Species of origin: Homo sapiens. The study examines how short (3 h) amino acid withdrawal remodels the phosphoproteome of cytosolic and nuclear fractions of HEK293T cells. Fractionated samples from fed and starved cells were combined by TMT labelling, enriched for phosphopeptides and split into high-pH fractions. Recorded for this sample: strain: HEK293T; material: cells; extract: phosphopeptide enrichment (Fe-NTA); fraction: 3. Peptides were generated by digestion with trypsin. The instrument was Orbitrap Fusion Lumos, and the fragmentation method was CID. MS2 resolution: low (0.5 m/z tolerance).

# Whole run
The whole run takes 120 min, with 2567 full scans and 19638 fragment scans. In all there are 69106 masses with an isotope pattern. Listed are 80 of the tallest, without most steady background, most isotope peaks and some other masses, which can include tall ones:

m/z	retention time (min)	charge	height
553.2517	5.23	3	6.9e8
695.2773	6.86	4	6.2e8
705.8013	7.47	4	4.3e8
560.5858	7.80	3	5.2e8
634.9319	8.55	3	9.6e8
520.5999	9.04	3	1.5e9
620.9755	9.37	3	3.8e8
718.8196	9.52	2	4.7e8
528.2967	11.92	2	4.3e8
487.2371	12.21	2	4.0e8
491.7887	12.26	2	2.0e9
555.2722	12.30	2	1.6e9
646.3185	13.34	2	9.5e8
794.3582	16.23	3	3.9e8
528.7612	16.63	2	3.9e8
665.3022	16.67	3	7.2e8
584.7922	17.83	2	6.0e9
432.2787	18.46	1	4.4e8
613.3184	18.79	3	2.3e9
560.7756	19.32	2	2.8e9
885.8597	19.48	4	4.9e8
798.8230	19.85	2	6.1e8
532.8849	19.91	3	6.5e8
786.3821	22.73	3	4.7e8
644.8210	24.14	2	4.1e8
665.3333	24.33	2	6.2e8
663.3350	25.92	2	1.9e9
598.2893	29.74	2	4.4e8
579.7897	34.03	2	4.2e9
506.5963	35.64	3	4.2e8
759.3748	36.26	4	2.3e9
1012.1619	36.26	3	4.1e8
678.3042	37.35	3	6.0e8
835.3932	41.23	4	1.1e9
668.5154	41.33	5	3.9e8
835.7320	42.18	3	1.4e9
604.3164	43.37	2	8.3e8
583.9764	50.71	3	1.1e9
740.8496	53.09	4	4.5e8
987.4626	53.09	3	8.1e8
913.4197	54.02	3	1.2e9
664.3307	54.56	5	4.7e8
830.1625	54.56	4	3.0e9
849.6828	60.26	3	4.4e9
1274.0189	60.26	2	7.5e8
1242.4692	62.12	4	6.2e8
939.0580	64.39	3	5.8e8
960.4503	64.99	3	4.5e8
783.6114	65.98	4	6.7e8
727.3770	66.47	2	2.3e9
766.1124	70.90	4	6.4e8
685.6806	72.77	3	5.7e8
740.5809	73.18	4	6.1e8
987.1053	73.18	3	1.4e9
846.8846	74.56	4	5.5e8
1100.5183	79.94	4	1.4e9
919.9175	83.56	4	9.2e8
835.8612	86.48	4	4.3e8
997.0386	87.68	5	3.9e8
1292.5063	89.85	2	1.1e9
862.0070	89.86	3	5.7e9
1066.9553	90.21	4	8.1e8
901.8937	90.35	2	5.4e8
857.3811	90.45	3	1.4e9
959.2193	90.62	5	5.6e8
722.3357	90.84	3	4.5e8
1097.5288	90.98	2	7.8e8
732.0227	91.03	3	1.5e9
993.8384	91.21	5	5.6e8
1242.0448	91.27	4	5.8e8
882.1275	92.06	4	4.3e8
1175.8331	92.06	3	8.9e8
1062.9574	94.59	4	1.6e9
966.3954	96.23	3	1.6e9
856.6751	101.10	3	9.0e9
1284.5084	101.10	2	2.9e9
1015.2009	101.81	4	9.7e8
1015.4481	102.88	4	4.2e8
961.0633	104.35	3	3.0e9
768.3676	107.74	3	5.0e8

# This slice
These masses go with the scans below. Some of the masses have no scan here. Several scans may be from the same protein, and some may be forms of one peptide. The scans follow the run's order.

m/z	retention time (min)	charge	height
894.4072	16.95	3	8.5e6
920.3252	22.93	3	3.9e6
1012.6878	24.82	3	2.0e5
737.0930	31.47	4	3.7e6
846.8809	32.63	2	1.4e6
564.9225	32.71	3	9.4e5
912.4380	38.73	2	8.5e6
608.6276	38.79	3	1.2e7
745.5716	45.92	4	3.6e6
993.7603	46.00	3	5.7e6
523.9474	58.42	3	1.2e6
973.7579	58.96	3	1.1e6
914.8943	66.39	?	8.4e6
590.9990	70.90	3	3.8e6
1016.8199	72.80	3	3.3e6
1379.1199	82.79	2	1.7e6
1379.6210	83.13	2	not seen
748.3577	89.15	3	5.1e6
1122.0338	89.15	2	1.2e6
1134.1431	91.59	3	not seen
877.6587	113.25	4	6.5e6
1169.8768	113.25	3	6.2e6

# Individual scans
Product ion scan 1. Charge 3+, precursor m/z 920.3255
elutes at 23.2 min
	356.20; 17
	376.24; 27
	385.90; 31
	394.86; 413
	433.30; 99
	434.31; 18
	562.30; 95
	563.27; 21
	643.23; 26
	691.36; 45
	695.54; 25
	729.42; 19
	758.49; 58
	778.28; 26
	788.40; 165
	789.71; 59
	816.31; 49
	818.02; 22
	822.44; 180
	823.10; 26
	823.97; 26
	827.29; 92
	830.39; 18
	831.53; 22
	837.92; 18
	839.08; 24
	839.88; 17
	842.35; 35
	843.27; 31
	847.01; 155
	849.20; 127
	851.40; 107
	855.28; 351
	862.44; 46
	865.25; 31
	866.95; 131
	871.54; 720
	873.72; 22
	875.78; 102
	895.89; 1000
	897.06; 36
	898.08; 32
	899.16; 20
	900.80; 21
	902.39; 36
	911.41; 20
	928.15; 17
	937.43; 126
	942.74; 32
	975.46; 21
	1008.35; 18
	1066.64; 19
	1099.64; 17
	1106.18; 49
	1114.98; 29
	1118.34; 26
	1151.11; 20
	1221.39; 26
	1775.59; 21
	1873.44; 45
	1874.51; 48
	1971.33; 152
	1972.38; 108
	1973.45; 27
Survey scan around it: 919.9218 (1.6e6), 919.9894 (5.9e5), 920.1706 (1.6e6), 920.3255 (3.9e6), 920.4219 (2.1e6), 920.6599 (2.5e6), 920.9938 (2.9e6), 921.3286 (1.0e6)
Interpretation: [TMT6plex]-ANLS[Phospho]S[Phospho]DEDGS[Phospho]S[Phospho]DDEPEEGK[TMT6plex] (prob. 90%)
Labelled peaks:
	356.20; 17 <unknown>
	376.24; 27 <y1>
	385.90; 31 <unknown>
	394.86; 413 <y5++>
	433.30; 99 <y2>
	434.31; 18 <y2 isotope>
	562.30; 95 <y3>
	563.27; 21 <y3 isotope>
	643.23; 26 <unknown>
	691.36; 45 <y4>
	695.54; 25 <unknown>
	729.42; 19 <unknown>
	758.49; 58 <unknown>
	778.28; 26 <y12-H3PO4++>
	788.40; 165 <y5>
	789.71; 59 <unknown>
	816.31; 49 <unknown>
	818.02; 22 <unknown>
	822.44; 180 <unknown>
	823.10; 26 <unknown>
	823.97; 26 <unknown>
	827.29; 92 <y12++>
	830.39; 18 <unknown>
	831.53; 22 <unknown>
	837.92; 18 <unknown>
	839.08; 24 <unknown>
	839.88; 17 <unknown>
	842.35; 35 <unknown>
	843.27; 31 <unknown>
	847.01; 155 <unknown>
	849.20; 127 <unknown>
	851.40; 107 <unknown>
	855.28; 351 <b12-H2O++>
	862.44; 46 <b5>
	865.25; 31 <unknown>
	866.95; 131 <unknown>
	871.54; 720 <unknown>
	873.72; 22 <unknown>
	875.78; 102 <unknown>
	895.89; 1000 <unknown>
	897.06; 36 <unknown>
	898.08; 32 <unknown>
	899.16; 20 <unknown>
	900.80; 21 <y14-H3PO4++>
	902.39; 36 <unknown>
	911.41; 20 <unknown>
	928.15; 17 <unknown>
	937.43; 126 <b14-H3PO4++>
	942.74; 32 <unknown>
	975.46; 21 <unknown>
	1008.35; 18 <b7-H3PO4>
	1066.64; 19 <unknown>
	1099.64; 17 <unknown>
	1106.18; 49 <unknown>
	1114.98; 29 <b17-H3PO4++>
	1118.34; 26 <unknown>
	1151.11; 20 <unknown>
	1221.39; 26 <b8>
	1775.59; 21 <unknown>
	1873.44; 45 <b14-H3PO4>
	1874.51; 48 <b14-H3PO4 isotope>
	1971.33; 152 <b14>
	1972.38; 108 <b14 isotope>
	1973.45; 27 <unknown>

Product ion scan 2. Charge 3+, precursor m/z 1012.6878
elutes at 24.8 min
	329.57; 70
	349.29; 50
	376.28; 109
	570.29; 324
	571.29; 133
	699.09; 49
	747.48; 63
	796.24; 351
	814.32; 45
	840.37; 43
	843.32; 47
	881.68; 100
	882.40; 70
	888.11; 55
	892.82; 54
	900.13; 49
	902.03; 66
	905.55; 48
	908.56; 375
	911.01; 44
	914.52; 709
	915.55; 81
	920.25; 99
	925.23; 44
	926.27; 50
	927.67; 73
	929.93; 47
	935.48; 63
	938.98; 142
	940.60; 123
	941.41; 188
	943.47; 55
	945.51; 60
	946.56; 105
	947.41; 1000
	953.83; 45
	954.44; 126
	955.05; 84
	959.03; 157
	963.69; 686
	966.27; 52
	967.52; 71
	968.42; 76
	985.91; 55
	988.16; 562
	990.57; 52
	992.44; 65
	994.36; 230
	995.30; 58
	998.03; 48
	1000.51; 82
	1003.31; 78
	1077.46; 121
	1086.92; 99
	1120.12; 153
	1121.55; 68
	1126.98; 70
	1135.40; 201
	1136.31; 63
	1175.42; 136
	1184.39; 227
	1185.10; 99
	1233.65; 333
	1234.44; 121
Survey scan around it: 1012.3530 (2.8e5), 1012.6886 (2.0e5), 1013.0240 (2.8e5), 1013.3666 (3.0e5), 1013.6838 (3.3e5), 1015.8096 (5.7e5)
Interpretation: no confident match

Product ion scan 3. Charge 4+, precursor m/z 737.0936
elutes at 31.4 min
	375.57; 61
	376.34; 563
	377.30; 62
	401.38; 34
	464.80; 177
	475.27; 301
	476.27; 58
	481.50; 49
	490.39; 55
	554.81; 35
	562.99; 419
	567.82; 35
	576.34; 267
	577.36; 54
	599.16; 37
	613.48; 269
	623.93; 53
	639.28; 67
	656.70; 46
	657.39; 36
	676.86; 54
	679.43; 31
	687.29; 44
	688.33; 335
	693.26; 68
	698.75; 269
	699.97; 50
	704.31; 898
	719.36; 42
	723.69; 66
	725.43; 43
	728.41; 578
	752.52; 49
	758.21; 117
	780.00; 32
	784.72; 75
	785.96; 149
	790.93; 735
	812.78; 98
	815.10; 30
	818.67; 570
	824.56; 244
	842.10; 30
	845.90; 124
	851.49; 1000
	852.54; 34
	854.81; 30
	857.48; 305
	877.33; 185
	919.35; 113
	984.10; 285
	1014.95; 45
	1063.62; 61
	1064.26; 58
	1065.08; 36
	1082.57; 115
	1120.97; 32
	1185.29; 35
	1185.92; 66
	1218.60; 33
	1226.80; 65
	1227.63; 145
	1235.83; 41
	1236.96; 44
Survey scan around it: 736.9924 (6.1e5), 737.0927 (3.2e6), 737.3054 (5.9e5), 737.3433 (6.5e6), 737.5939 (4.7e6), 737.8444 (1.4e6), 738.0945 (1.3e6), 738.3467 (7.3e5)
Interpretation: [TMT6plex]-RPTETNPVTSNS[Phospho]DEEC[Carbamidomethyl]NETVK[TMT6plex] (prob. 80%); [TMT6plex]-RPTETNPVTS[Phospho]NSDEEC[Carbamidomethyl]NETVK[TMT6plex] (prob. 15%)
Labelled peaks, taking the likeliest candidate:
	375.57; 61 <unknown>
	376.34; 563 <y1>
	377.30; 62 <y1 isotope>
	401.38; 34 <unknown>
	464.80; 177 <b6++>
	475.27; 301 <y2>
	476.27; 58 <y2 isotope>
	481.50; 49 <unknown>
	490.39; 55 <unknown>
	554.81; 35 <unknown>
	562.99; 419 <b8++>
	567.82; 35 <unknown>
	576.34; 267 <y3>
	577.36; 54 <y3 isotope>
	599.16; 37 <unknown>
	613.48; 269 <b9++>
	623.93; 53 <unknown>
	639.28; 67 <unknown>
	656.70; 46 <unknown>
	657.39; 36 <unknown>
	676.86; 54 <unknown>
	679.43; 31 <unknown>
	687.29; 44 <y4-H2O>
	688.33; 335 <y4-NH3>
	693.26; 68 <unknown>
	698.75; 269 <unknown>
	699.97; 50 <unknown>
	704.31; 898 <unknown>
	719.36; 42 <unknown>
	723.69; 66 <unknown>
	725.43; 43 <unknown>
	728.41; 578 <unknown>
	752.52; 49 <unknown>
	758.21; 117 <unknown>
	780.00; 32 <unknown>
	784.72; 75 <unknown>
	785.96; 149 <unknown>
	790.93; 735 <unknown>
	812.78; 98 <unknown>
	815.10; 30 <unknown>
	818.67; 570 <unknown>
	824.56; 244 <unknown>
	842.10; 30 <unknown>
	845.90; 124 <b13-H2O++>
	851.49; 1000 <unknown>
	852.54; 34 <unknown>
	854.81; 30 <b13++>
	857.48; 305 <unknown>
	877.33; 185 <unknown>
	919.35; 113 <b14++>
	984.10; 285 <b15++>
	1014.95; 45 <b16-H3PO4++>
	1063.62; 61 <unknown>
	1064.26; 58 <unknown>
	1065.08; 36 <unknown>
	1082.57; 115 <unknown>
	1120.97; 32 <b17++>
	1185.29; 35 <unknown>
	1185.92; 66 <unknown>
	1218.60; 33 <unknown>
	1226.80; 65 <unknown>
	1227.63; 145 <unknown>
	1235.83; 41 <unknown>
	1236.96; 44 <unknown>

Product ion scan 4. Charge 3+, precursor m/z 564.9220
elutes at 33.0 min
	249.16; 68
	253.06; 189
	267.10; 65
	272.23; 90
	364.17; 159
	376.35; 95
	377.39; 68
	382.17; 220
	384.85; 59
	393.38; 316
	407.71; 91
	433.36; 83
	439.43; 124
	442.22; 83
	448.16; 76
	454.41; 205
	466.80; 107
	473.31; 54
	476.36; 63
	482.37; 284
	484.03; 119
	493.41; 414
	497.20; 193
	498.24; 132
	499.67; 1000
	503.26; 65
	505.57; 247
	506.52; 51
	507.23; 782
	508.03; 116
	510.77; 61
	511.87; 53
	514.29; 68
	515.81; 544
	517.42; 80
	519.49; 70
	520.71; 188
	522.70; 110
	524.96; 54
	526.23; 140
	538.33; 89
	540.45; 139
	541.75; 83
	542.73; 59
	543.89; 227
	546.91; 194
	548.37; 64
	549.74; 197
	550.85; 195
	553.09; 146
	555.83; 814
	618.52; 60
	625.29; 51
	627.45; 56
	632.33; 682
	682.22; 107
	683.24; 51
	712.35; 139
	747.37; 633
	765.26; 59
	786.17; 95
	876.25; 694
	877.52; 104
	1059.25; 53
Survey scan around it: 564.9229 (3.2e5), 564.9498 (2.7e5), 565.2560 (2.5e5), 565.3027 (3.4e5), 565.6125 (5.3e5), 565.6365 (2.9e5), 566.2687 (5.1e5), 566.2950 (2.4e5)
Interpretation: [TMT6plex]-TDGEPGPQGWS[Phospho]PR (prob. 90%)
Labelled peaks:
	249.16; 68 <unknown>
	253.06; 189 <unknown>
	267.10; 65 <unknown>
	272.23; 90 <y2>
	364.17; 159 <unknown>
	376.35; 95 <unknown>
	377.39; 68 <unknown>
	382.17; 220 <unknown>
	384.85; 59 <b6-H2O++>
	393.38; 316 <b6++>
	407.71; 91 <unknown>
	433.36; 83 <b7-H2O++>
	439.43; 124 <unknown>
	442.22; 83 <b7++>
	448.16; 76 <unknown>
	454.41; 205 <y7++>
	466.80; 107 <unknown>
	473.31; 54 <unknown>
	476.36; 63 <unknown>
	482.37; 284 <unknown>
	484.03; 119 <unknown>
	493.41; 414 <unknown>
	497.20; 193 <b8-H2O++>
	498.24; 132 <unknown>
	499.67; 1000 <unknown>
	503.26; 65 <b3>
	505.57; 247 <unknown>
	506.52; 51 <unknown>
	507.23; 782 <unknown>
	508.03; 116 <unknown>
	510.77; 61 <unknown>
	511.87; 53 <unknown>
	514.29; 68 <unknown>
	515.81; 544 <unknown>
	517.42; 80 <unknown>
	519.49; 70 <unknown>
	520.71; 188 <unknown>
	522.70; 110 <unknown>
	524.96; 54 <unknown>
	526.23; 140 <unknown>
	538.33; 89 <unknown>
	540.45; 139 <unknown>
	541.75; 83 <unknown>
	542.73; 59 <unknown>
	543.89; 227 <unknown>
	546.91; 194 <y10-H3PO4++>
	548.37; 64 <unknown>
	549.74; 197 <unknown>
	550.85; 195 <unknown>
	553.09; 146 <unknown>
	555.83; 814 <unknown>
	618.52; 60 <unknown>
	625.29; 51 <y4>
	627.45; 56 <unknown>
	632.33; 682 <b4>
	682.22; 107 <y5>
	683.24; 51 <y5 isotope>
	712.35; 139 <y6-H3PO4 or b5-NH3>
	747.37; 633 <unknown>
	765.26; 59 <unknown>
	786.17; 95 <unknown>
	876.25; 694 <unknown>
	877.52; 104 <unknown>
	1059.25; 53 <unknown>

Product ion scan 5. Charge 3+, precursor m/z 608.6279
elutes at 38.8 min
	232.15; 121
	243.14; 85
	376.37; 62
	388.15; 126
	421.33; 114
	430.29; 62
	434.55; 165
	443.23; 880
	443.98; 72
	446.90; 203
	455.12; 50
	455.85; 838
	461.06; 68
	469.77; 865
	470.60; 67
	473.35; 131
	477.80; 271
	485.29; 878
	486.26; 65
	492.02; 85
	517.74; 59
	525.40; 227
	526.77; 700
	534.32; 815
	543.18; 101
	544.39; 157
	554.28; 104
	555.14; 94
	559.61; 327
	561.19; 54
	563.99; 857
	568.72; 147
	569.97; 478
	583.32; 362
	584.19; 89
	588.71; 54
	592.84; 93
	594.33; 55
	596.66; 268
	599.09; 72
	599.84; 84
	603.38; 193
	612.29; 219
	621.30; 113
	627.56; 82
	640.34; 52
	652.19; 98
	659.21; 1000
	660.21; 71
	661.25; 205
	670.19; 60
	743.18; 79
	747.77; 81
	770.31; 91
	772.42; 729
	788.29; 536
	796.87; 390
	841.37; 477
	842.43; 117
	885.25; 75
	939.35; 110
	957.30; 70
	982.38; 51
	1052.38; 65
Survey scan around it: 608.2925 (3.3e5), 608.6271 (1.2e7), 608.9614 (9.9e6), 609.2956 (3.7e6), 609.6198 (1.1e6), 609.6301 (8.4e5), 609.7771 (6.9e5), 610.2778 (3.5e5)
Interpretation: [TMT6plex]-VTNDIS[Phospho]PESSPGVGR (prob. 95%)
Labelled peaks:
	232.15; 121 <y2>
	243.14; 85 <y5++>
	376.37; 62 <unknown>
	388.15; 126 <y4>
	421.33; 114 <unknown>
	430.29; 62 <b2>
	434.55; 165 <unknown>
	443.23; 880 <y9++>
	443.98; 72 <unknown>
	446.90; 203 <unknown>
	455.12; 50 <unknown>
	455.85; 838 <unknown>
	461.06; 68 <unknown>
	469.77; 865 <b7-H3PO4++>
	470.60; 67 <unknown>
	473.35; 131 <unknown>
	477.80; 271 <y10-H3PO4++>
	485.29; 878 <y5>
	486.26; 65 <y5 isotope>
	492.02; 85 <unknown>
	517.74; 59 <y10-H2O++>
	525.40; 227 <unknown>
	526.77; 700 <y10++>
	534.32; 815 <b8-H3PO4++ or y11-H3PO4++>
	543.18; 101 <unknown>
	544.39; 157 <b3>
	554.28; 104 <y6-H2O>
	555.14; 94 <unknown>
	559.61; 327 <unknown>
	561.19; 54 <unknown>
	563.99; 857 <unknown>
	568.72; 147 <unknown>
	569.97; 478 <unknown>
	583.32; 362 <y11++ or b8++>
	584.19; 89 <unknown>
	588.71; 54 <unknown>
	592.84; 93 <unknown>
	594.33; 55 <unknown>
	596.66; 268 <unknown>
	599.09; 72 <unknown>
	599.84; 84 <unknown>
	603.38; 193 <unknown>
	612.29; 219 <unknown>
	621.30; 113 <b10-H3PO4++>
	627.56; 82 <unknown>
	640.34; 52 <unknown>
	652.19; 98 <unknown>
	659.21; 1000 <y7 or b4>
	660.21; 71 <unknown>
	661.25; 205 <b10-H2O++>
	670.19; 60 <unknown>
	743.18; 79 <unknown>
	747.77; 81 <b13-H3PO4++ or b12++>
	770.31; 91 <unknown>
	772.42; 729 <b5>
	788.29; 536 <y8>
	796.87; 390 <b13++>
	841.37; 477 <b6-H3PO4>
	842.43; 117 <b6-H3PO4 isotope>
	885.25; 75 <y9>
	939.35; 110 <b6>
	957.30; 70 <unknown>
	982.38; 51 <unknown>
	1052.38; 65 <y10>

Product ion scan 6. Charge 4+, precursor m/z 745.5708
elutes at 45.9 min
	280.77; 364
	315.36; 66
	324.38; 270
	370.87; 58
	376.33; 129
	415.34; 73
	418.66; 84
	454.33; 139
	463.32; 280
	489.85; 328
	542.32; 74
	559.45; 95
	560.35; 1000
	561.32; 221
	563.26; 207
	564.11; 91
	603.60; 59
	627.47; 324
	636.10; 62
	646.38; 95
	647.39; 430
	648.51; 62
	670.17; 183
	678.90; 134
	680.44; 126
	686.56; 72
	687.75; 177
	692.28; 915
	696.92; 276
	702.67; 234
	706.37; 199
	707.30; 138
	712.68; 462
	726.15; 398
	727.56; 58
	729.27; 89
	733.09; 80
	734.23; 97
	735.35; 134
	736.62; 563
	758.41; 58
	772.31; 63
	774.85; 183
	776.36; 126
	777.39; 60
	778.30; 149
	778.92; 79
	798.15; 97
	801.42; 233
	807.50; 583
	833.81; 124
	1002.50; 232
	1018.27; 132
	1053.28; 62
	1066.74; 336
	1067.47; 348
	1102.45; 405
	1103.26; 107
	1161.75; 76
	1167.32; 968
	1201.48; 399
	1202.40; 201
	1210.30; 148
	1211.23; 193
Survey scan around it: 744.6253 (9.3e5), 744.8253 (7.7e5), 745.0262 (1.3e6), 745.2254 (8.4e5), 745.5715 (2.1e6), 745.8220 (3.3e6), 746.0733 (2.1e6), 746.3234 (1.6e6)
Interpretation: [TMT6plex]-RTEGYAAFQEDS[Phospho]S[Phospho]GDEAESPSK[TMT6plex] (prob. 99%)
Labelled peaks:
	280.77; 364 <y3++>
	315.36; 66 <unknown>
	324.38; 270 <y4++>
	370.87; 58 <unknown>
	376.33; 129 <y1>
	415.34; 73 <unknown>
	418.66; 84 <b5++>
	454.33; 139 <b6++>
	463.32; 280 <y2>
	489.85; 328 <b7++>
	542.32; 74 <y3-H2O>
	559.45; 95 <unknown>
	560.35; 1000 <y3>
	561.32; 221 <y3 isotope>
	563.26; 207 <b8++>
	564.11; 91 <unknown>
	603.60; 59 <unknown>
	627.47; 324 <b9++>
	636.10; 62 <unknown>
	646.38; 95 <unknown>
	647.39; 430 <y4>
	648.51; 62 <y4 isotope>
	670.17; 183 <unknown>
	678.90; 134 <unknown>
	680.44; 126 <unknown>
	686.56; 72 <unknown>
	687.75; 177 <unknown>
	692.28; 915 <b10++>
	696.92; 276 <unknown>
	702.67; 234 <unknown>
	706.37; 199 <unknown>
	707.30; 138 <unknown>
	712.68; 462 <unknown>
	726.15; 398 <unknown>
	727.56; 58 <unknown>
	729.27; 89 <unknown>
	733.09; 80 <unknown>
	734.23; 97 <unknown>
	735.35; 134 <unknown>
	736.62; 563 <unknown>
	758.41; 58 <y5-H2O>
	772.31; 63 <unknown>
	774.85; 183 <unknown>
	776.36; 126 <y5>
	777.39; 60 <y5 isotope>
	778.30; 149 <unknown>
	778.92; 79 <unknown>
	798.15; 97 <unknown>
	801.42; 233 <unknown>
	807.50; 583 <unknown>
	833.81; 124 <unknown>
	1002.50; 232 <b15++>
	1018.27; 132 <b16-H3PO4++>
	1053.28; 62 <b17-H3PO4++>
	1066.74; 336 <b16++>
	1067.47; 348 <unknown>
	1102.45; 405 <b17++>
	1103.26; 107 <unknown>
	1161.75; 76 <b19-H3PO4++>
	1167.32; 968 <b18++>
	1201.48; 399 <b19-H2O++>
	1202.40; 201 <unknown>
	1210.30; 148 <b20-H3PO4++ or b19++>
	1211.23; 193 <unknown>

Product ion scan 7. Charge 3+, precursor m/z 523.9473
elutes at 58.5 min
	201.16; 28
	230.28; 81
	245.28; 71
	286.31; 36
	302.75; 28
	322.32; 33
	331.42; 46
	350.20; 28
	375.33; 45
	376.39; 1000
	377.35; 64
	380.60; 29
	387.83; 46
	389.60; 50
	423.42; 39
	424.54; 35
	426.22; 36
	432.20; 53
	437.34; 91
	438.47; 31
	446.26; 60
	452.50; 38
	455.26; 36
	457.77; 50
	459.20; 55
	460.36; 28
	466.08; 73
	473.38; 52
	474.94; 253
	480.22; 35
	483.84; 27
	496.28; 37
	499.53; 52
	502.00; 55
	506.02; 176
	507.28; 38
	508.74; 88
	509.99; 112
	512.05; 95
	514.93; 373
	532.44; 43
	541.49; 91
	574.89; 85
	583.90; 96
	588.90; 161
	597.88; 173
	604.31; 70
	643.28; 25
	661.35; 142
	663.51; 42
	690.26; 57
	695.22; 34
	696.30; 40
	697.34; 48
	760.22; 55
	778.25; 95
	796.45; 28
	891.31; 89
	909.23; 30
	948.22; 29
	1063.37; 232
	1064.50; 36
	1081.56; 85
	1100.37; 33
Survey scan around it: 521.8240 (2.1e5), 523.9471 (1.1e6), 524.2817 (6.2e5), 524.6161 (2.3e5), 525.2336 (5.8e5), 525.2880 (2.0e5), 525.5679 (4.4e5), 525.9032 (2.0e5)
Interpretation: [TMT6plex]-Y[Phospho]EPPLGDIK[TMT6plex] (prob. 85%); none of these (prob. 15%)
Labelled peaks:
	201.16; 28 <unknown>
	230.28; 81 <unknown>
	245.28; 71 <unknown>
	286.31; 36 <unknown>
	302.75; 28 <unknown>
	322.32; 33 <unknown>
	331.42; 46 <y4++>
	350.20; 28 <unknown>
	375.33; 45 <unknown>
	376.39; 1000 <y1>
	377.35; 64 <y1 isotope>
	380.60; 29 <unknown>
	387.83; 46 <y5++>
	389.60; 50 <unknown>
	423.42; 39 <unknown>
	424.54; 35 <unknown>
	426.22; 36 <unknown>
	432.20; 53 <unknown>
	437.34; 91 <unknown>
	438.47; 31 <unknown>
	446.26; 60 <unknown>
	452.50; 38 <unknown>
	455.26; 36 <b5++>
	457.77; 50 <unknown>
	459.20; 55 <unknown>
	460.36; 28 <unknown>
	466.08; 73 <unknown>
	473.38; 52 <b1>
	474.94; 253 <b6-H2O++>
	480.22; 35 <unknown>
	483.84; 27 <b6++>
	496.28; 37 <unknown>
	499.53; 52 <unknown>
	502.00; 55 <unknown>
	506.02; 176 <unknown>
	507.28; 38 <unknown>
	508.74; 88 <unknown>
	509.99; 112 <unknown>
	512.05; 95 <unknown>
	514.93; 373 <unknown>
	532.44; 43 <unknown>
	541.49; 91 <b7++>
	574.89; 85 <unknown>
	583.90; 96 <unknown>
	588.90; 161 <b8-H2O++>
	597.88; 173 <b8++>
	604.31; 70 <y3>
	643.28; 25 <unknown>
	661.35; 142 <y4>
	663.51; 42 <unknown>
	690.26; 57 <unknown>
	695.22; 34 <unknown>
	696.30; 40 <unknown>
	697.34; 48 <unknown>
	760.22; 55 <unknown>
	778.25; 95 <b4-H2O>
	796.45; 28 <b4>
	891.31; 89 <unknown>
	909.23; 30 <unknown>
	948.22; 29 <unknown>
	1063.37; 232 <unknown>
	1064.50; 36 <unknown>
	1081.56; 85 <b7>
	1100.37; 33 <unknown>

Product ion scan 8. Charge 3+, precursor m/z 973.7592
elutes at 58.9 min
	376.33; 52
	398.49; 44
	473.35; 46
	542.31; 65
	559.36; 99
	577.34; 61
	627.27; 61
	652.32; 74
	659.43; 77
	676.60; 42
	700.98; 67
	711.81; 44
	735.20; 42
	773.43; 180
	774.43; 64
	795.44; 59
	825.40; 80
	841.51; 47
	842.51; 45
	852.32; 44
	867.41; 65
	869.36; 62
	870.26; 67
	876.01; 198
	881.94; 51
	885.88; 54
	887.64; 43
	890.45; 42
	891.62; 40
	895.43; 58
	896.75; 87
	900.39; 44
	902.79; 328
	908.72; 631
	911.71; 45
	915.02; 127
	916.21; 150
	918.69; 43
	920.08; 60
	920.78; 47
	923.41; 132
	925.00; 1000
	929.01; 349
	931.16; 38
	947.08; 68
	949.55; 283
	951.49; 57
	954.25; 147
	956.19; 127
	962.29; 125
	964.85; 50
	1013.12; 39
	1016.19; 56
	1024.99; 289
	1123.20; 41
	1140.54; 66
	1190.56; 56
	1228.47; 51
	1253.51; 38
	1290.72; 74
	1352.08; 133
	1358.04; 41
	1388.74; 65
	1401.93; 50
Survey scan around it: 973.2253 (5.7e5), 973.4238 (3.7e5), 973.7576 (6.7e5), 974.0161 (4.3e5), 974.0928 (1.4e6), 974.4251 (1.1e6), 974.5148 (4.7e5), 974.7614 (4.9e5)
Interpretation: [TMT6plex]-RSS[Phospho]PDDGNDVS[Phospho]PYSLS[Phospho]PVSNK[TMT6plex] (prob. 70%); [TMT6plex]-RS[Phospho]SPDDGNDVS[Phospho]PYSLS[Phospho]PVSNK[TMT6plex] (prob. 20%); [TMT6plex]-RSS[Phospho]PDDGNDVS[Phospho]PYS[Phospho]LSPVSNK[TMT6plex] (prob. 5%)
Labelled peaks, taking the likeliest candidate:
	376.33; 52 <y1>
	398.49; 44 <unknown>
	473.35; 46 <unknown>
	542.31; 65 <b3-H3PO4>
	559.36; 99 <y3-H2O>
	577.34; 61 <y3>
	627.27; 61 <unknown>
	652.32; 74 <unknown>
	659.43; 77 <y4-NH3>
	676.60; 42 <unknown>
	700.98; 67 <y10++>
	711.81; 44 <unknown>
	735.20; 42 <unknown>
	773.43; 180 <y5>
	774.43; 64 <y5 isotope>
	795.44; 59 <unknown>
	825.40; 80 <unknown>
	841.51; 47 <b13-H3PO4++>
	842.51; 45 <unknown>
	852.32; 44 <b5>
	867.41; 65 <unknown>
	869.36; 62 <b6-H3PO4>
	870.26; 67 <unknown>
	876.01; 198 <unknown>
	881.94; 51 <unknown>
	885.88; 54 <unknown>
	887.64; 43 <unknown>
	890.45; 42 <b13++>
	891.62; 40 <unknown>
	895.43; 58 <unknown>
	896.75; 87 <unknown>
	900.39; 44 <unknown>
	902.79; 328 <unknown>
	908.72; 631 <unknown>
	911.71; 45 <unknown>
	915.02; 127 <unknown>
	916.21; 150 <unknown>
	918.69; 43 <unknown>
	920.08; 60 <unknown>
	920.78; 47 <unknown>
	923.41; 132 <y6-NH3>
	925.00; 1000 <b14-H2O++>
	929.01; 349 <unknown>
	931.16; 38 <unknown>
	947.08; 68 <unknown>
	949.55; 283 <b6-H2O>
	951.49; 57 <unknown>
	954.25; 147 <unknown>
	956.19; 127 <unknown>
	962.29; 125 <unknown>
	964.85; 50 <unknown>
	1013.12; 39 <unknown>
	1016.19; 56 <unknown>
	1024.99; 289 <b16-H3PO4++>
	1123.20; 41 <b18-H3PO4++>
	1140.54; 66 <unknown>
	1190.56; 56 <unknown>
	1228.47; 51 <unknown>
	1253.51; 38 <b9>
	1290.72; 74 <unknown>
	1352.08; 133 <unknown>
	1358.04; 41 <unknown>
	1388.74; 65 <unknown>
	1401.93; 50 <unknown>

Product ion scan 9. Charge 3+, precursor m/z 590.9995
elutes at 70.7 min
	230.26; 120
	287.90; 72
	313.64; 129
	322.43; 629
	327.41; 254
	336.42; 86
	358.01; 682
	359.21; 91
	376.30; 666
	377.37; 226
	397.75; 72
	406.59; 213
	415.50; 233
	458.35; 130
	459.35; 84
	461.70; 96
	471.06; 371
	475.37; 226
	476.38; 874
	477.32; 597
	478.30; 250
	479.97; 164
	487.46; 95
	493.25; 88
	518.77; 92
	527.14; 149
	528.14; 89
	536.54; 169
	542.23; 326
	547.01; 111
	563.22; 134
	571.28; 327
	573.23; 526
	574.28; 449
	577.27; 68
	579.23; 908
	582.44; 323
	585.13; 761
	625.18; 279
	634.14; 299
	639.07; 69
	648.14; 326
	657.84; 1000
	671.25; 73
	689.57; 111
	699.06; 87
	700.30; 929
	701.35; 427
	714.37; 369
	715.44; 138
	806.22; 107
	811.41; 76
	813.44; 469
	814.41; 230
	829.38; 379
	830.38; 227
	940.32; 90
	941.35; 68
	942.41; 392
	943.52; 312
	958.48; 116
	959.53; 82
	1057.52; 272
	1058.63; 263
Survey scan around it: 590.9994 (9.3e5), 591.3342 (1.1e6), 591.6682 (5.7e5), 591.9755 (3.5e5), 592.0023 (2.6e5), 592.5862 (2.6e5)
Interpretation: [TMT6plex]-EVIEIEDAS[Dehydrated]PTK[TMT6plex] (prob. 90%)
Labelled peaks:
	230.26; 120 <unknown>
	287.90; 72 <y3++>
	313.64; 129 <unknown>
	322.43; 629 <unknown>
	327.41; 254 <unknown>
	336.42; 86 <unknown>
	358.01; 682 <unknown>
	359.21; 91 <unknown>
	376.30; 666 <y1>
	377.37; 226 <y1 isotope>
	397.75; 72 <unknown>
	406.59; 213 <unknown>
	415.50; 233 <y6++>
	458.35; 130 <b2>
	459.35; 84 <unknown>
	461.70; 96 <unknown>
	471.06; 371 <unknown>
	475.37; 226 <unknown>
	476.38; 874 <unknown>
	477.32; 597 <unknown>
	478.30; 250 <unknown>
	479.97; 164 <y7++>
	487.46; 95 <unknown>
	493.25; 88 <unknown>
	518.77; 92 <unknown>
	527.14; 149 <unknown>
	528.14; 89 <unknown>
	536.54; 169 <y8++>
	542.23; 326 <unknown>
	547.01; 111 <unknown>
	563.22; 134 <unknown>
	571.28; 327 <b3>
	573.23; 526 <unknown>
	574.28; 449 <y3>
	577.27; 68 <unknown>
	579.23; 908 <unknown>
	582.44; 323 <unknown>
	585.13; 761 <parent-H2O+++>
	625.18; 279 <unknown>
	634.14; 299 <unknown>
	639.07; 69 <unknown>
	648.14; 326 <b10++>
	657.84; 1000 <y10++>
	671.25; 73 <unknown>
	689.57; 111 <unknown>
	699.06; 87 <unknown>
	700.30; 929 <b4>
	701.35; 427 <b4 isotope>
	714.37; 369 <y5>
	715.44; 138 <y5 isotope>
	806.22; 107 <unknown>
	811.41; 76 <y6-H2O>
	813.44; 469 <b5>
	814.41; 230 <b5 isotope>
	829.38; 379 <y6>
	830.38; 227 <y6 isotope>
	940.32; 90 <unknown>
	941.35; 68 <unknown>
	942.41; 392 <b6>
	943.52; 312 <unknown>
	958.48; 116 <y7>
	959.53; 82 <y7 isotope>
	1057.52; 272 <b7>
	1058.63; 263 <unknown>

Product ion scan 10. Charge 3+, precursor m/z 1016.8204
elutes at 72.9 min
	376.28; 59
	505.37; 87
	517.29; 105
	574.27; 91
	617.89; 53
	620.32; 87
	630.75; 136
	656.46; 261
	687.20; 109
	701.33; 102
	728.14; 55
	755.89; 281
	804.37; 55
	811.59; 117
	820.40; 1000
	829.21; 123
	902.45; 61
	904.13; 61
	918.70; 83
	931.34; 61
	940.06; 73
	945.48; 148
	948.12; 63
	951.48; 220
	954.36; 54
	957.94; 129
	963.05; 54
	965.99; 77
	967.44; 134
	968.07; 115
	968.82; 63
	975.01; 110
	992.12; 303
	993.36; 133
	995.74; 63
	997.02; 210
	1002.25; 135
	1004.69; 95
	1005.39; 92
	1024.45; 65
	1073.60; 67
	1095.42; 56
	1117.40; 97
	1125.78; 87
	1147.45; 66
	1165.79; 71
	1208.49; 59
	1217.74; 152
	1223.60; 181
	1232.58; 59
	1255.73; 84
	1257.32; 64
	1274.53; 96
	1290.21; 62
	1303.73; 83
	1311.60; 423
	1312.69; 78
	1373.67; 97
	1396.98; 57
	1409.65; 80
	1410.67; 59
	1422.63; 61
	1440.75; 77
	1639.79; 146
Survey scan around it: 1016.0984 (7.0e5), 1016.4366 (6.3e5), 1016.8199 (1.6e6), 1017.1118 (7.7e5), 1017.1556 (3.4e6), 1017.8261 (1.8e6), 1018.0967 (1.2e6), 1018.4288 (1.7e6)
Interpretation: [TMT6plex]-TGEPSPPHDILHEPPDVVS[Phospho]DDEK[TMT6plex] (prob. 99%)
Labelled peaks:
	376.28; 59 <y1>
	505.37; 87 <y2>
	517.29; 105 <b3>
	574.27; 91 <b9++>
	617.89; 53 <unknown>
	620.32; 87 <y3>
	630.75; 136 <b10++>
	656.46; 261 <y10-H3PO4++>
	687.20; 109 <b11++>
	701.33; 102 <b5>
	728.14; 55 <unknown>
	755.89; 281 <b12++>
	804.37; 55 <y5-H3PO4>
	811.59; 117 <b13-H2O++>
	820.40; 1000 <b13++>
	829.21; 123 <unknown>
	902.45; 61 <unknown>
	904.13; 61 <unknown>
	918.70; 83 <unknown>
	931.34; 61 <unknown>
	940.06; 73 <unknown>
	945.48; 148 <unknown>
	948.12; 63 <unknown>
	951.48; 220 <y14++>
	954.36; 54 <unknown>
	957.94; 129 <unknown>
	963.05; 54 <unknown>
	965.99; 77 <b16-H2O++>
	967.44; 134 <unknown>
	968.07; 115 <unknown>
	968.82; 63 <unknown>
	975.01; 110 <b16++>
	992.12; 303 <unknown>
	993.36; 133 <unknown>
	995.74; 63 <unknown>
	997.02; 210 <unknown>
	1002.25; 135 <unknown>
	1004.69; 95 <unknown>
	1005.39; 92 <unknown>
	1024.45; 65 <b17++>
	1073.60; 67 <unknown>
	1095.42; 56 <unknown>
	1117.40; 97 <unknown>
	1125.78; 87 <y18-H3PO4++ or y17++>
	1147.45; 66 <b9>
	1165.79; 71 <unknown>
	1208.49; 59 <unknown>
	1217.74; 152 <y20-H3PO4++ or y19++>
	1223.60; 181 <b21-H3PO4++>
	1232.58; 59 <a10>
	1255.73; 84 <unknown>
	1257.32; 64 <unknown>
	1274.53; 96 <unknown>
	1290.21; 62 <unknown>
	1303.73; 83 <unknown>
	1311.60; 423 <y10-H3PO4>
	1312.69; 78 <unknown>
	1373.67; 97 <b11>
	1396.98; 57 <unknown>
	1409.65; 80 <y10>
	1410.67; 59 <y10 isotope>
	1422.63; 61 <unknown>
	1440.75; 77 <y11-H3PO4>
	1639.79; 146 <b13>

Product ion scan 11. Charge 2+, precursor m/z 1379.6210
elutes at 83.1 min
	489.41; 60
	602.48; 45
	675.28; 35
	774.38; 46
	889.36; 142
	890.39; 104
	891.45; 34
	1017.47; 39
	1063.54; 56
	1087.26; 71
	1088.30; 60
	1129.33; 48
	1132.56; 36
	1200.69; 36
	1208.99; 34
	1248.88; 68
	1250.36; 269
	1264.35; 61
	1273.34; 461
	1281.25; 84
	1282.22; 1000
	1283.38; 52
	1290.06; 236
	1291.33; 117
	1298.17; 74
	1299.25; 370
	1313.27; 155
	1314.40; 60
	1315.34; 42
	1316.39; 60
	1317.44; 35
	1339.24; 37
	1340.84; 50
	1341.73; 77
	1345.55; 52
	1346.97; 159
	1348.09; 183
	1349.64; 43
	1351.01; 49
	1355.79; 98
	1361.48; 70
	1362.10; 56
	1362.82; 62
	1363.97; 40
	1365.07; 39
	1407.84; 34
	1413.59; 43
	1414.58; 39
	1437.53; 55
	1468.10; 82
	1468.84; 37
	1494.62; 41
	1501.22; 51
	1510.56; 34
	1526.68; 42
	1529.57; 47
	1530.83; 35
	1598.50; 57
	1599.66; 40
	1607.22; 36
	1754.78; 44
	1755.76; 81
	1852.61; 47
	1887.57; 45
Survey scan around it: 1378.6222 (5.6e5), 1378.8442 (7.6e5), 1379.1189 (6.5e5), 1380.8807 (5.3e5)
Interpretation: [TMT6plex]-QSETVDQNS[Phospho]DS[Phospho]DEM[Oxidation]LAILK[TMT6plex] via the M+1 peak (prob. 80%); [TMT6plex]-QSETVDQN[Deamidated]S[Phospho]DS[Phospho]DEM[Oxidation]LAILK[TMT6plex] (prob. 10%); none of these (prob. 10%)
Labelled peaks, taking the likeliest candidate:
	489.41; 60 <y2>
	602.48; 45 <y3>
	675.28; 35 <b4>
	774.38; 46 <b5>
	889.36; 142 <b6>
	890.39; 104 <b6 isotope>
	891.45; 34 <unknown>
	1017.47; 39 <b7>
	1063.54; 56 <unknown>
	1087.26; 71 <unknown>
	1088.30; 60 <unknown>
	1129.33; 48 <unknown>
	1132.56; 36 <unknown>
	1200.69; 36 <unknown>
	1208.99; 34 <unknown>
	1248.88; 68 <unknown>
	1250.36; 269 <unknown>
	1264.35; 61 <unknown>
	1273.34; 461 <unknown>
	1281.25; 84 <unknown>
	1282.22; 1000 <unknown>
	1283.38; 52 <unknown>
	1290.06; 236 <unknown>
	1291.33; 117 <unknown>
	1298.17; 74 <unknown>
	1299.25; 370 <unknown>
	1313.27; 155 <unknown>
	1314.40; 60 <unknown>
	1315.34; 42 <unknown>
	1316.39; 60 <unknown>
	1317.44; 35 <unknown>
	1339.24; 37 <unknown>
	1340.84; 50 <unknown>
	1341.73; 77 <unknown>
	1345.55; 52 <unknown>
	1346.97; 159 <unknown>
	1348.09; 183 <unknown>
	1349.64; 43 <unknown>
	1351.01; 49 <unknown>
	1355.79; 98 <unknown>
	1361.48; 70 <unknown>
	1362.10; 56 <unknown>
	1362.82; 62 <unknown>
	1363.97; 40 <unknown>
	1365.07; 39 <unknown>
	1407.84; 34 <unknown>
	1413.59; 43 <b10>
	1414.58; 39 <b10 isotope>
	1437.53; 55 <unknown>
	1468.10; 82 <unknown>
	1468.84; 37 <unknown>
	1494.62; 41 <unknown>
	1501.22; 51 <unknown>
	1510.56; 34 <unknown>
	1526.68; 42 <unknown>
	1529.57; 47 <unknown>
	1530.83; 35 <unknown>
	1598.50; 57 <unknown>
	1599.66; 40 <unknown>
	1607.22; 36 <unknown>
	1754.78; 44 <unknown>
	1755.76; 81 <unknown>
	1852.61; 47 <unknown>
	1887.57; 45 <unknown>

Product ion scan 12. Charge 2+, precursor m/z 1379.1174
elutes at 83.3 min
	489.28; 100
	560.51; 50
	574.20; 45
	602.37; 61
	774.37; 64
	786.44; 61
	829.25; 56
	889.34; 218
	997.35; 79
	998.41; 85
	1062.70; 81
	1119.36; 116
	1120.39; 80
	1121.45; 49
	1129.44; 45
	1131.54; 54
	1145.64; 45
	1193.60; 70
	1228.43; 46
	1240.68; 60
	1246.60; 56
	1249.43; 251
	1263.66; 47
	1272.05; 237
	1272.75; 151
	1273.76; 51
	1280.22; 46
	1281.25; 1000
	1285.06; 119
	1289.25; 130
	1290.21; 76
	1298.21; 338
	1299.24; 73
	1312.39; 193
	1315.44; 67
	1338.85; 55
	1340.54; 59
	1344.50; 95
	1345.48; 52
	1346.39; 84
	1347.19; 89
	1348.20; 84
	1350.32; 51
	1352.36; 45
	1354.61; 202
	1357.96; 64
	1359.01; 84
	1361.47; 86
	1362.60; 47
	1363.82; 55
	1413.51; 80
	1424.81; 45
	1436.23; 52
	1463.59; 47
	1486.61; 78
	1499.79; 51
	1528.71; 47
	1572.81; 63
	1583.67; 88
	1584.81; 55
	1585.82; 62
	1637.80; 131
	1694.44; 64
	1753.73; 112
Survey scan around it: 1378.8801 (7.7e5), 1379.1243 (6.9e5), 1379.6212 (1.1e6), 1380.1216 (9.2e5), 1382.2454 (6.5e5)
Interpretation: [TMT6plex]-QSETVDQNS[Phospho]DS[Phospho]DEM[Oxidation]LAILK[TMT6plex] (prob. 99%)
Labelled peaks:
	489.28; 100 <y2>
	560.51; 50 <unknown>
	574.20; 45 <b3>
	602.37; 61 <y3>
	774.37; 64 <b5>
	786.44; 61 <y5>
	829.25; 56 <unknown>
	889.34; 218 <b6>
	997.35; 79 <unknown>
	998.41; 85 <unknown>
	1062.70; 81 <y7>
	1119.36; 116 <unknown>
	1120.39; 80 <unknown>
	1121.45; 49 <unknown>
	1129.44; 45 <unknown>
	1131.54; 54 <b8>
	1145.64; 45 <unknown>
	1193.60; 70 <unknown>
	1228.43; 46 <unknown>
	1240.68; 60 <unknown>
	1246.60; 56 <y9-H3PO4>
	1249.43; 251 <unknown>
	1263.66; 47 <unknown>
	1272.05; 237 <unknown>
	1272.75; 151 <unknown>
	1273.76; 51 <unknown>
	1280.22; 46 <unknown>
	1281.25; 1000 <b9-NH3>
	1285.06; 119 <unknown>
	1289.25; 130 <unknown>
	1290.21; 76 <unknown>
	1298.21; 338 <b9>
	1299.24; 73 <b9 isotope>
	1312.39; 193 <unknown>
	1315.44; 67 <b10-H3PO4>
	1338.85; 55 <unknown>
	1340.54; 59 <unknown>
	1344.50; 95 <y9>
	1345.48; 52 <y9 isotope>
	1346.39; 84 <unknown>
	1347.19; 89 <unknown>
	1348.20; 84 <unknown>
	1350.32; 51 <unknown>
	1352.36; 45 <unknown>
	1354.61; 202 <unknown>
	1357.96; 64 <unknown>
	1359.01; 84 <unknown>
	1361.47; 86 <y10-H3PO4>
	1362.60; 47 <y10-H3PO4 isotope>
	1363.82; 55 <unknown>
	1413.51; 80 <b10>
	1424.81; 45 <unknown>
	1436.23; 52 <unknown>
	1463.59; 47 <unknown>
	1486.61; 78 <unknown>
	1499.79; 51 <unknown>
	1528.71; 47 <y11-H3PO4>
	1572.81; 63 <unknown>
	1583.67; 88 <unknown>
	1584.81; 55 <unknown>
	1585.82; 62 <unknown>
	1637.80; 131 <unknown>
	1694.44; 64 <unknown>
	1753.73; 112 <unknown>

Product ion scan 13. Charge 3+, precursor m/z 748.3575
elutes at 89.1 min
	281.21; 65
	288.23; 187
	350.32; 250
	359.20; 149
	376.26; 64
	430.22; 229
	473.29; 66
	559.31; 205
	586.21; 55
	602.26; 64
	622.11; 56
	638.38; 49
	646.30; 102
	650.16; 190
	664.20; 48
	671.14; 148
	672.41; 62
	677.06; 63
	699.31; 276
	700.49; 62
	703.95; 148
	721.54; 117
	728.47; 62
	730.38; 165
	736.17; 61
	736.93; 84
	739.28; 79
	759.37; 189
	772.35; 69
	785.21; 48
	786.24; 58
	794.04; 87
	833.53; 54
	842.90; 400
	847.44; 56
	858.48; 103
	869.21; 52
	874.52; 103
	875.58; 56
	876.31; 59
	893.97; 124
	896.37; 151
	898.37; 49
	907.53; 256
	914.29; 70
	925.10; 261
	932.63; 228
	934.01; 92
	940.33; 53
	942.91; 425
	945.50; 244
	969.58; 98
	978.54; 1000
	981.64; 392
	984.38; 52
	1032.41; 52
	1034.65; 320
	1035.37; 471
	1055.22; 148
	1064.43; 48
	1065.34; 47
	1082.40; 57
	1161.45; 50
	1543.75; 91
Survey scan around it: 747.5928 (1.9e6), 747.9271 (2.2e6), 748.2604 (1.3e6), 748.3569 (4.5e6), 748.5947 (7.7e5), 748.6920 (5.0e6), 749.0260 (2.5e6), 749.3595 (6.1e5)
Interpretation: [TMT6plex]-SESLIDASEDS[Phospho]QLEAAIR (prob. 99%)
Labelled peaks:
	281.21; 65 <unknown>
	288.23; 187 <y2>
	350.32; 250 <unknown>
	359.20; 149 <y3>
	376.26; 64 <unknown>
	430.22; 229 <y4>
	473.29; 66 <unknown>
	559.31; 205 <y5>
	586.21; 55 <unknown>
	602.26; 64 <unknown>
	622.11; 56 <unknown>
	638.38; 49 <unknown>
	646.30; 102 <b4>
	650.16; 190 <y11++>
	664.20; 48 <unknown>
	671.14; 148 <unknown>
	672.41; 62 <y6>
	677.06; 63 <unknown>
	699.31; 276 <unknown>
	700.49; 62 <unknown>
	703.95; 148 <unknown>
	721.54; 117 <unknown>
	728.47; 62 <unknown>
	730.38; 165 <unknown>
	736.17; 61 <unknown>
	736.93; 84 <unknown>
	739.28; 79 <unknown>
	759.37; 189 <b5>
	772.35; 69 <unknown>
	785.21; 48 <unknown>
	786.24; 58 <b12++>
	794.04; 87 <b13-H3PO4++>
	833.53; 54 <unknown>
	842.90; 400 <b13++>
	847.44; 56 <unknown>
	858.48; 103 <b14-H3PO4++>
	869.21; 52 <unknown>
	874.52; 103 <b6>
	875.58; 56 <b6 isotope>
	876.31; 59 <unknown>
	893.97; 124 <b15-H3PO4++>
	896.37; 151 <unknown>
	898.37; 49 <b14-H2O++>
	907.53; 256 <b14++>
	914.29; 70 <unknown>
	925.10; 261 <unknown>
	932.63; 228 <unknown>
	934.01; 92 <b15-H2O++>
	940.33; 53 <unknown>
	942.91; 425 <b15++>
	945.50; 244 <b7>
	969.58; 98 <b16-H2O++>
	978.54; 1000 <b16++>
	981.64; 392 <unknown>
	984.38; 52 <unknown>
	1032.41; 52 <b8>
	1034.65; 320 <unknown>
	1035.37; 471 <b17++>
	1055.22; 148 <unknown>
	1064.43; 48 <y9-H2O>
	1065.34; 47 <unknown>
	1082.40; 57 <y9>
	1161.45; 50 <b9>
	1543.75; 91 <unknown>

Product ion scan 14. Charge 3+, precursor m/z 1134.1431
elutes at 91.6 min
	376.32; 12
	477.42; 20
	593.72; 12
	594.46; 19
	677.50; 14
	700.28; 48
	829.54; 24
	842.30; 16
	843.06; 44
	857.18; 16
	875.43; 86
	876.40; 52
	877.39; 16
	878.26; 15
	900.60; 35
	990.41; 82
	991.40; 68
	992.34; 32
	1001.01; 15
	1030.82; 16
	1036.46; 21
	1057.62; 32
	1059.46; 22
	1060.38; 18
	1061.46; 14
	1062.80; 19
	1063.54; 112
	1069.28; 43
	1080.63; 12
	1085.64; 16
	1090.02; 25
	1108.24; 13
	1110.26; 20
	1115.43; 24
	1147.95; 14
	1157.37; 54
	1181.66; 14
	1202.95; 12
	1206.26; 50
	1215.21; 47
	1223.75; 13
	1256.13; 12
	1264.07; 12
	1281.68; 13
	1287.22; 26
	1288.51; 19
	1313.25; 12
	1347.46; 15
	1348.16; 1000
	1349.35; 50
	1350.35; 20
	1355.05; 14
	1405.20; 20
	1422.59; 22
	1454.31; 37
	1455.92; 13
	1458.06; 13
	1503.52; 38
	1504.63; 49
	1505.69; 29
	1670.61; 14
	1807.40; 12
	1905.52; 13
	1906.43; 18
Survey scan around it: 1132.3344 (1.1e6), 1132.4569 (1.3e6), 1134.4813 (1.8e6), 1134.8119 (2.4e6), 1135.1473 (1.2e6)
Interpretation: [TMT6plex]-QFDEES[Phospho]LES[Phospho]FS[Phospho]SM[Oxidation]PDPVDPTTVTK[TMT6plex] (prob. 50%); [TMT6plex]-QFDEES[Phospho]LES[Phospho]FSS[Phospho]M[Oxidation]PDPVDPTTVTK[TMT6plex] (prob. 15%); [TMT6plex]-QFDEESLES[Phospho]FS[Phospho]S[Phospho]M[Oxidation]PDPVDPTTVTK[TMT6plex] (prob. 10%); [TMT6plex]-QFDEES[Phospho]LESFS[Phospho]S[Phospho]M[Oxidation]PDPVDPTTVTK[TMT6plex] (prob. 10%); none of these (prob. 15%)
Labelled peaks, taking the likeliest candidate:
	376.32; 12 <unknown>
	477.42; 20 <unknown>
	593.72; 12 <unknown>
	594.46; 19 <unknown>
	677.50; 14 <unknown>
	700.28; 48 <unknown>
	829.54; 24 <unknown>
	842.30; 16 <unknown>
	843.06; 44 <unknown>
	857.18; 16 <unknown>
	875.43; 86 <y6>
	876.40; 52 <y6 isotope>
	877.39; 16 <unknown>
	878.26; 15 <unknown>
	900.60; 35 <y14++>
	990.41; 82 <y7>
	991.40; 68 <unknown>
	992.34; 32 <unknown>
	1001.01; 15 <unknown>
	1030.82; 16 <unknown>
	1036.46; 21 <unknown>
	1057.62; 32 <y16++>
	1059.46; 22 <unknown>
	1060.38; 18 <unknown>
	1061.46; 14 <unknown>
	1062.80; 19 <unknown>
	1063.54; 112 <unknown>
	1069.28; 43 <unknown>
	1080.63; 12 <unknown>
	1085.64; 16 <unknown>
	1090.02; 25 <unknown>
	1108.24; 13 <unknown>
	1110.26; 20 <unknown>
	1115.43; 24 <unknown>
	1147.95; 14 <unknown>
	1157.37; 54 <b17-H3PO4++>
	1181.66; 14 <unknown>
	1202.95; 12 <unknown>
	1206.26; 50 <unknown>
	1215.21; 47 <unknown>
	1223.75; 13 <unknown>
	1256.13; 12 <unknown>
	1264.07; 12 <unknown>
	1281.68; 13 <unknown>
	1287.22; 26 <b8>
	1288.51; 19 <unknown>
	1313.25; 12 <unknown>
	1347.46; 15 <unknown>
	1348.16; 1000 <unknown>
	1349.35; 50 <unknown>
	1350.35; 20 <unknown>
	1355.05; 14 <unknown>
	1405.20; 20 <unknown>
	1422.59; 22 <unknown>
	1454.31; 37 <b9>
	1455.92; 13 <unknown>
	1458.06; 13 <unknown>
	1503.52; 38 <b10-H3PO4>
	1504.63; 49 <unknown>
	1505.69; 29 <unknown>
	1670.61; 14 <unknown>
	1807.40; 12 <unknown>
	1905.52; 13 <unknown>
	1906.43; 18 <unknown>

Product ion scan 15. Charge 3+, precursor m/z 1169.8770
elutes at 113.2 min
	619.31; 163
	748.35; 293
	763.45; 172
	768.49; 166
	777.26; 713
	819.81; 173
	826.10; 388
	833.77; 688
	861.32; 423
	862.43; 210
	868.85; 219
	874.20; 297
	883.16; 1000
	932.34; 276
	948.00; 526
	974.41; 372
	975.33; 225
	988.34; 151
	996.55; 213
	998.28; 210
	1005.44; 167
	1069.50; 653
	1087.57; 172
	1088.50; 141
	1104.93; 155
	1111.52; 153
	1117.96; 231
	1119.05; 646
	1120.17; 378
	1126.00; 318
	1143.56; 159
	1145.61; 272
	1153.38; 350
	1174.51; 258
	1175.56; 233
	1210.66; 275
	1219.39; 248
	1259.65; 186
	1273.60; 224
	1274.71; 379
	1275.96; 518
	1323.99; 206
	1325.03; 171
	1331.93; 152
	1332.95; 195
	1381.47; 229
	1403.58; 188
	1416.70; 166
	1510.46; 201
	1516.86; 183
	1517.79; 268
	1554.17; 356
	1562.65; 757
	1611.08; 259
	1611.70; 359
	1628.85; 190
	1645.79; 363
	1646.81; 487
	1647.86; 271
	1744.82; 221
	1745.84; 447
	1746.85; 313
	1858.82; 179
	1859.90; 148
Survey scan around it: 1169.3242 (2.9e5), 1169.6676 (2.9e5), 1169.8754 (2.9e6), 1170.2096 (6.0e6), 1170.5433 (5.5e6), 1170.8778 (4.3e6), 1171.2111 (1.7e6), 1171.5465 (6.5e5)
Interpretation: [TMT6plex]-C[Carbamidomethyl]GLGQENS[Phospho]DNEHLVENEVSLLLEESDLR (prob. 99%)
Labelled peaks:
	619.31; 163 <y5>
	748.35; 293 <y6>
	763.45; 172 <unknown>
	768.49; 166 <unknown>
	777.26; 713 <b12-H3PO4++>
	819.81; 173 <unknown>
	826.10; 388 <b12++>
	833.77; 688 <b13-H3PO4++>
	861.32; 423 <y7>
	862.43; 210 <y7 isotope>
	868.85; 219 <unknown>
	874.20; 297 <b6>
	883.16; 1000 <b14-H3PO4++>
	932.34; 276 <b14++>
	948.00; 526 <unknown>
	974.41; 372 <y8>
	975.33; 225 <y8 isotope>
	988.34; 151 <b7>
	996.55; 213 <b15++>
	998.28; 210 <y17++>
	1005.44; 167 <unknown>
	1069.50; 653 <unknown>
	1087.57; 172 <y9>
	1088.50; 141 <y9 isotope>
	1104.93; 155 <unknown>
	1111.52; 153 <unknown>
	1117.96; 231 <b17++>
	1119.05; 646 <unknown>
	1120.17; 378 <unknown>
	1126.00; 318 <unknown>
	1143.56; 159 <unknown>
	1145.61; 272 <unknown>
	1153.38; 350 <unknown>
	1174.51; 258 <y10>
	1175.56; 233 <y10 isotope>
	1210.66; 275 <unknown>
	1219.39; 248 <unknown>
	1259.65; 186 <unknown>
	1273.60; 224 <y11>
	1274.71; 379 <unknown>
	1275.96; 518 <unknown>
	1323.99; 206 <b21++>
	1325.03; 171 <unknown>
	1331.93; 152 <b22-H3PO4++>
	1332.95; 195 <y23-H3PO4++>
	1381.47; 229 <unknown>
	1403.58; 188 <unknown>
	1416.70; 166 <unknown>
	1510.46; 201 <unknown>
	1516.86; 183 <y13>
	1517.79; 268 <unknown>
	1554.17; 356 <unknown>
	1562.65; 757 <unknown>
	1611.08; 259 <b26++>
	1611.70; 359 <unknown>
	1628.85; 190 <unknown>
	1645.79; 363 <y14>
	1646.81; 487 <unknown>
	1647.86; 271 <unknown>
	1744.82; 221 <y15>
	1745.84; 447 <unknown>
	1746.85; 313 <unknown>
	1858.82; 179 <unknown>
	1859.90; 148 <unknown>

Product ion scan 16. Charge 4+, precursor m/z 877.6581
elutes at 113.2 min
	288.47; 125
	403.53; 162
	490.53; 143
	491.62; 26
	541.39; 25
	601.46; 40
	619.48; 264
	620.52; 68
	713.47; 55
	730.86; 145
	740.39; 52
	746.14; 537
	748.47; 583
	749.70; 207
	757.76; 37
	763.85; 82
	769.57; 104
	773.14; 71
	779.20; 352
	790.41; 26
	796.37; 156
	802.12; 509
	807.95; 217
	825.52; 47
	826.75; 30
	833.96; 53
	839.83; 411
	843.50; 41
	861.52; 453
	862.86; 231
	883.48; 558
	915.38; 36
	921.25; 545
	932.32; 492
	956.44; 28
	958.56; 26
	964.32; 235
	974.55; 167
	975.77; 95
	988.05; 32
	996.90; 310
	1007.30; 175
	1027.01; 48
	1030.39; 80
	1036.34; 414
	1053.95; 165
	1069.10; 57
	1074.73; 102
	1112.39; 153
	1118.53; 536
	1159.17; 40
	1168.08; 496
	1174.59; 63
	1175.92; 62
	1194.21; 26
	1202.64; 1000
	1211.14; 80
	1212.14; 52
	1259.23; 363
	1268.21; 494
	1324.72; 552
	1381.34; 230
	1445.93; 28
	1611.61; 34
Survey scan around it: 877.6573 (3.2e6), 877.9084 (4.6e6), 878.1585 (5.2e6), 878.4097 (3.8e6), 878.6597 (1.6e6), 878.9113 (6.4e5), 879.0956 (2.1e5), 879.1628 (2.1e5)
Same neutral mass as scan 15, at another charge and at about the same time. The peaks in common include that scan's b14++, b15++, y5, y6, y7, y8 and y10.
Interpretation: [TMT6plex]-C[Carbamidomethyl]GLGQENS[Phospho]DNEHLVENEVSLLLEESDLR (prob. 80%); [TMT6plex]-C[Carbamidomethyl]GLGQENSDNEHLVENEVS[Phospho]LLLEESDLR (prob. 15%)
Labelled peaks, taking the likeliest candidate:
	288.47; 125 <y2>
	403.53; 162 <y3>
	490.53; 143 <y4>
	491.62; 26 <y4 isotope>
	541.39; 25 <unknown>
	601.46; 40 <y5-H2O>
	619.48; 264 <y5>
	620.52; 68 <y5 isotope>
	713.47; 55 <unknown>
	730.86; 145 <unknown>
	740.39; 52 <unknown>
	746.14; 537 <unknown>
	748.47; 583 <y6>
	749.70; 207 <unknown>
	757.76; 37 <unknown>
	763.85; 82 <unknown>
	769.57; 104 <unknown>
	773.14; 71 <unknown>
	779.20; 352 <unknown>
	790.41; 26 <unknown>
	796.37; 156 <unknown>
	802.12; 509 <unknown>
	807.95; 217 <unknown>
	825.52; 47 <unknown>
	826.75; 30 <unknown>
	833.96; 53 <unknown>
	839.83; 411 <unknown>
	843.50; 41 <y7-H2O>
	861.52; 453 <y7>
	862.86; 231 <unknown>
	883.48; 558 <unknown>
	915.38; 36 <unknown>
	921.25; 545 <unknown>
	932.32; 492 <b14++>
	956.44; 28 <y8-H2O>
	958.56; 26 <unknown>
	964.32; 235 <unknown>
	974.55; 167 <y8>
	975.77; 95 <unknown>
	988.05; 32 <unknown>
	996.90; 310 <b15++>
	1007.30; 175 <unknown>
	1027.01; 48 <unknown>
	1030.39; 80 <unknown>
	1036.34; 414 <unknown>
	1053.95; 165 <unknown>
	1069.10; 57 <b17-H3PO4++>
	1074.73; 102 <unknown>
	1112.39; 153 <unknown>
	1118.53; 536 <unknown>
	1159.17; 40 <unknown>
	1168.08; 496 <unknown>
	1174.59; 63 <y10>
	1175.92; 62 <unknown>
	1194.21; 26 <unknown>
	1202.64; 1000 <unknown>
	1211.14; 80 <b19++>
	1212.14; 52 <unknown>
	1259.23; 363 <unknown>
	1268.21; 494 <unknown>
	1324.72; 552 <unknown>
	1381.34; 230 <unknown>
	1445.93; 28 <unknown>
	1611.61; 34 <unknown>

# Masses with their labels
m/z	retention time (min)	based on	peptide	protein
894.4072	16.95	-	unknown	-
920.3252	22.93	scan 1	[TMT6plex]-ANLS[Phospho]S[Phospho]DEDGS[Phospho]S[Phospho]DDEPEEGK[TMT6plex]	ATRX
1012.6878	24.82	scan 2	unknown	-
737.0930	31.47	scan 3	[TMT6plex]-RPTETNPVTSNS[Phospho]DEEC[Carbamidomethyl]NETVK[TMT6plex] (site uncertain)	ATRX
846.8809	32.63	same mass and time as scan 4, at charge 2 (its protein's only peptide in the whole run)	[TMT6plex]-TDGEPGPQGWS[Phospho]PR	DCTPP1 (rests on one peptide)
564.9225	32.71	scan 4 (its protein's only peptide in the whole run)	[TMT6plex]-TDGEPGPQGWS[Phospho]PR	DCTPP1 (rests on one peptide)
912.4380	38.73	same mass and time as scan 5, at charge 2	[TMT6plex]-VTNDIS[Phospho]PESSPGVGR	PCM1
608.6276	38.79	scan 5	[TMT6plex]-VTNDIS[Phospho]PESSPGVGR	PCM1
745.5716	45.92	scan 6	[TMT6plex]-RTEGYAAFQEDS[Phospho]S[Phospho]GDEAESPSK[TMT6plex]	RALBP1
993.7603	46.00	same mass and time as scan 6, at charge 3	[TMT6plex]-RTEGYAAFQEDS[Phospho]S[Phospho]GDEAESPSK[TMT6plex]	RALBP1
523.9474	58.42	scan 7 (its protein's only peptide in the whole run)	[TMT6plex]-Y[Phospho]EPPLGDIK[TMT6plex]	IL12RB1 (rests on one peptide)
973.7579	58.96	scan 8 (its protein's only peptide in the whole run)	[TMT6plex]-RSS[Phospho]PDDGNDVS[Phospho]PYSLS[Phospho]PVSNK[TMT6plex] (site uncertain)	FZR1 (rests on one peptide)
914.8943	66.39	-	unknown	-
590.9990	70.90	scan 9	[TMT6plex]-EVIEIEDAS[Dehydrated]PTK[TMT6plex]	ATRX
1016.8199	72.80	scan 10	[TMT6plex]-TGEPSPPHDILHEPPDVVS[Phospho]DDEK[TMT6plex]	RALBP1
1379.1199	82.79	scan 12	[TMT6plex]-QSETVDQNS[Phospho]DS[Phospho]DEM[Oxidation]LAILK[TMT6plex]	ATRX
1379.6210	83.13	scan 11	[TMT6plex]-QSETVDQNS[Phospho]DS[Phospho]DEM[Oxidation]LAILK[TMT6plex] via the M+1 peak (uncertain)	ATRX
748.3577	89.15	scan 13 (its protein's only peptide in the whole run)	[TMT6plex]-SESLIDASEDS[Phospho]QLEAAIR	UBXN7 (rests on one peptide)
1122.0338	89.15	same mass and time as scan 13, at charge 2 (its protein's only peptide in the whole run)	[TMT6plex]-SESLIDASEDS[Phospho]QLEAAIR	UBXN7 (rests on one peptide)
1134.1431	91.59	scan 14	[TMT6plex]-QFDEES[Phospho]LES[Phospho]FS[Phospho]SM[Oxidation]PDPVDPTTVTK[TMT6plex] (site uncertain)	PCM1
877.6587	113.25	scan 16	[TMT6plex]-C[Carbamidomethyl]GLGQENS[Phospho]DNEHLVENEVSLLLEESDLR (site uncertain)	ATRX
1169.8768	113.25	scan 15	[TMT6plex]-C[Carbamidomethyl]GLGQENS[Phospho]DNEHLVENEVSLLLEESDLR	ATRX

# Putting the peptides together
- Scans 1, 3, 9, 11, 12, 15 and 16: 5 peptides of Transcriptional regulator ATRX (ATRX, P46100). These scans cover residues 627-654, 666-686, 721-739, 1282-1300 and 1519-1530 of its 2492 residues.
- Scans 5 and 14: 2 peptides of Pericentriolar material 1 protein (PCM1, Q15154). These scans cover residues 60-74 and 1252-1275 of its 2024 residues.
- Scans 6 and 10: 2 peptides of RalA-binding protein 1 (RALBP1, Q15311). These scans cover residues 44-66 and 81-102 of its 655 residues.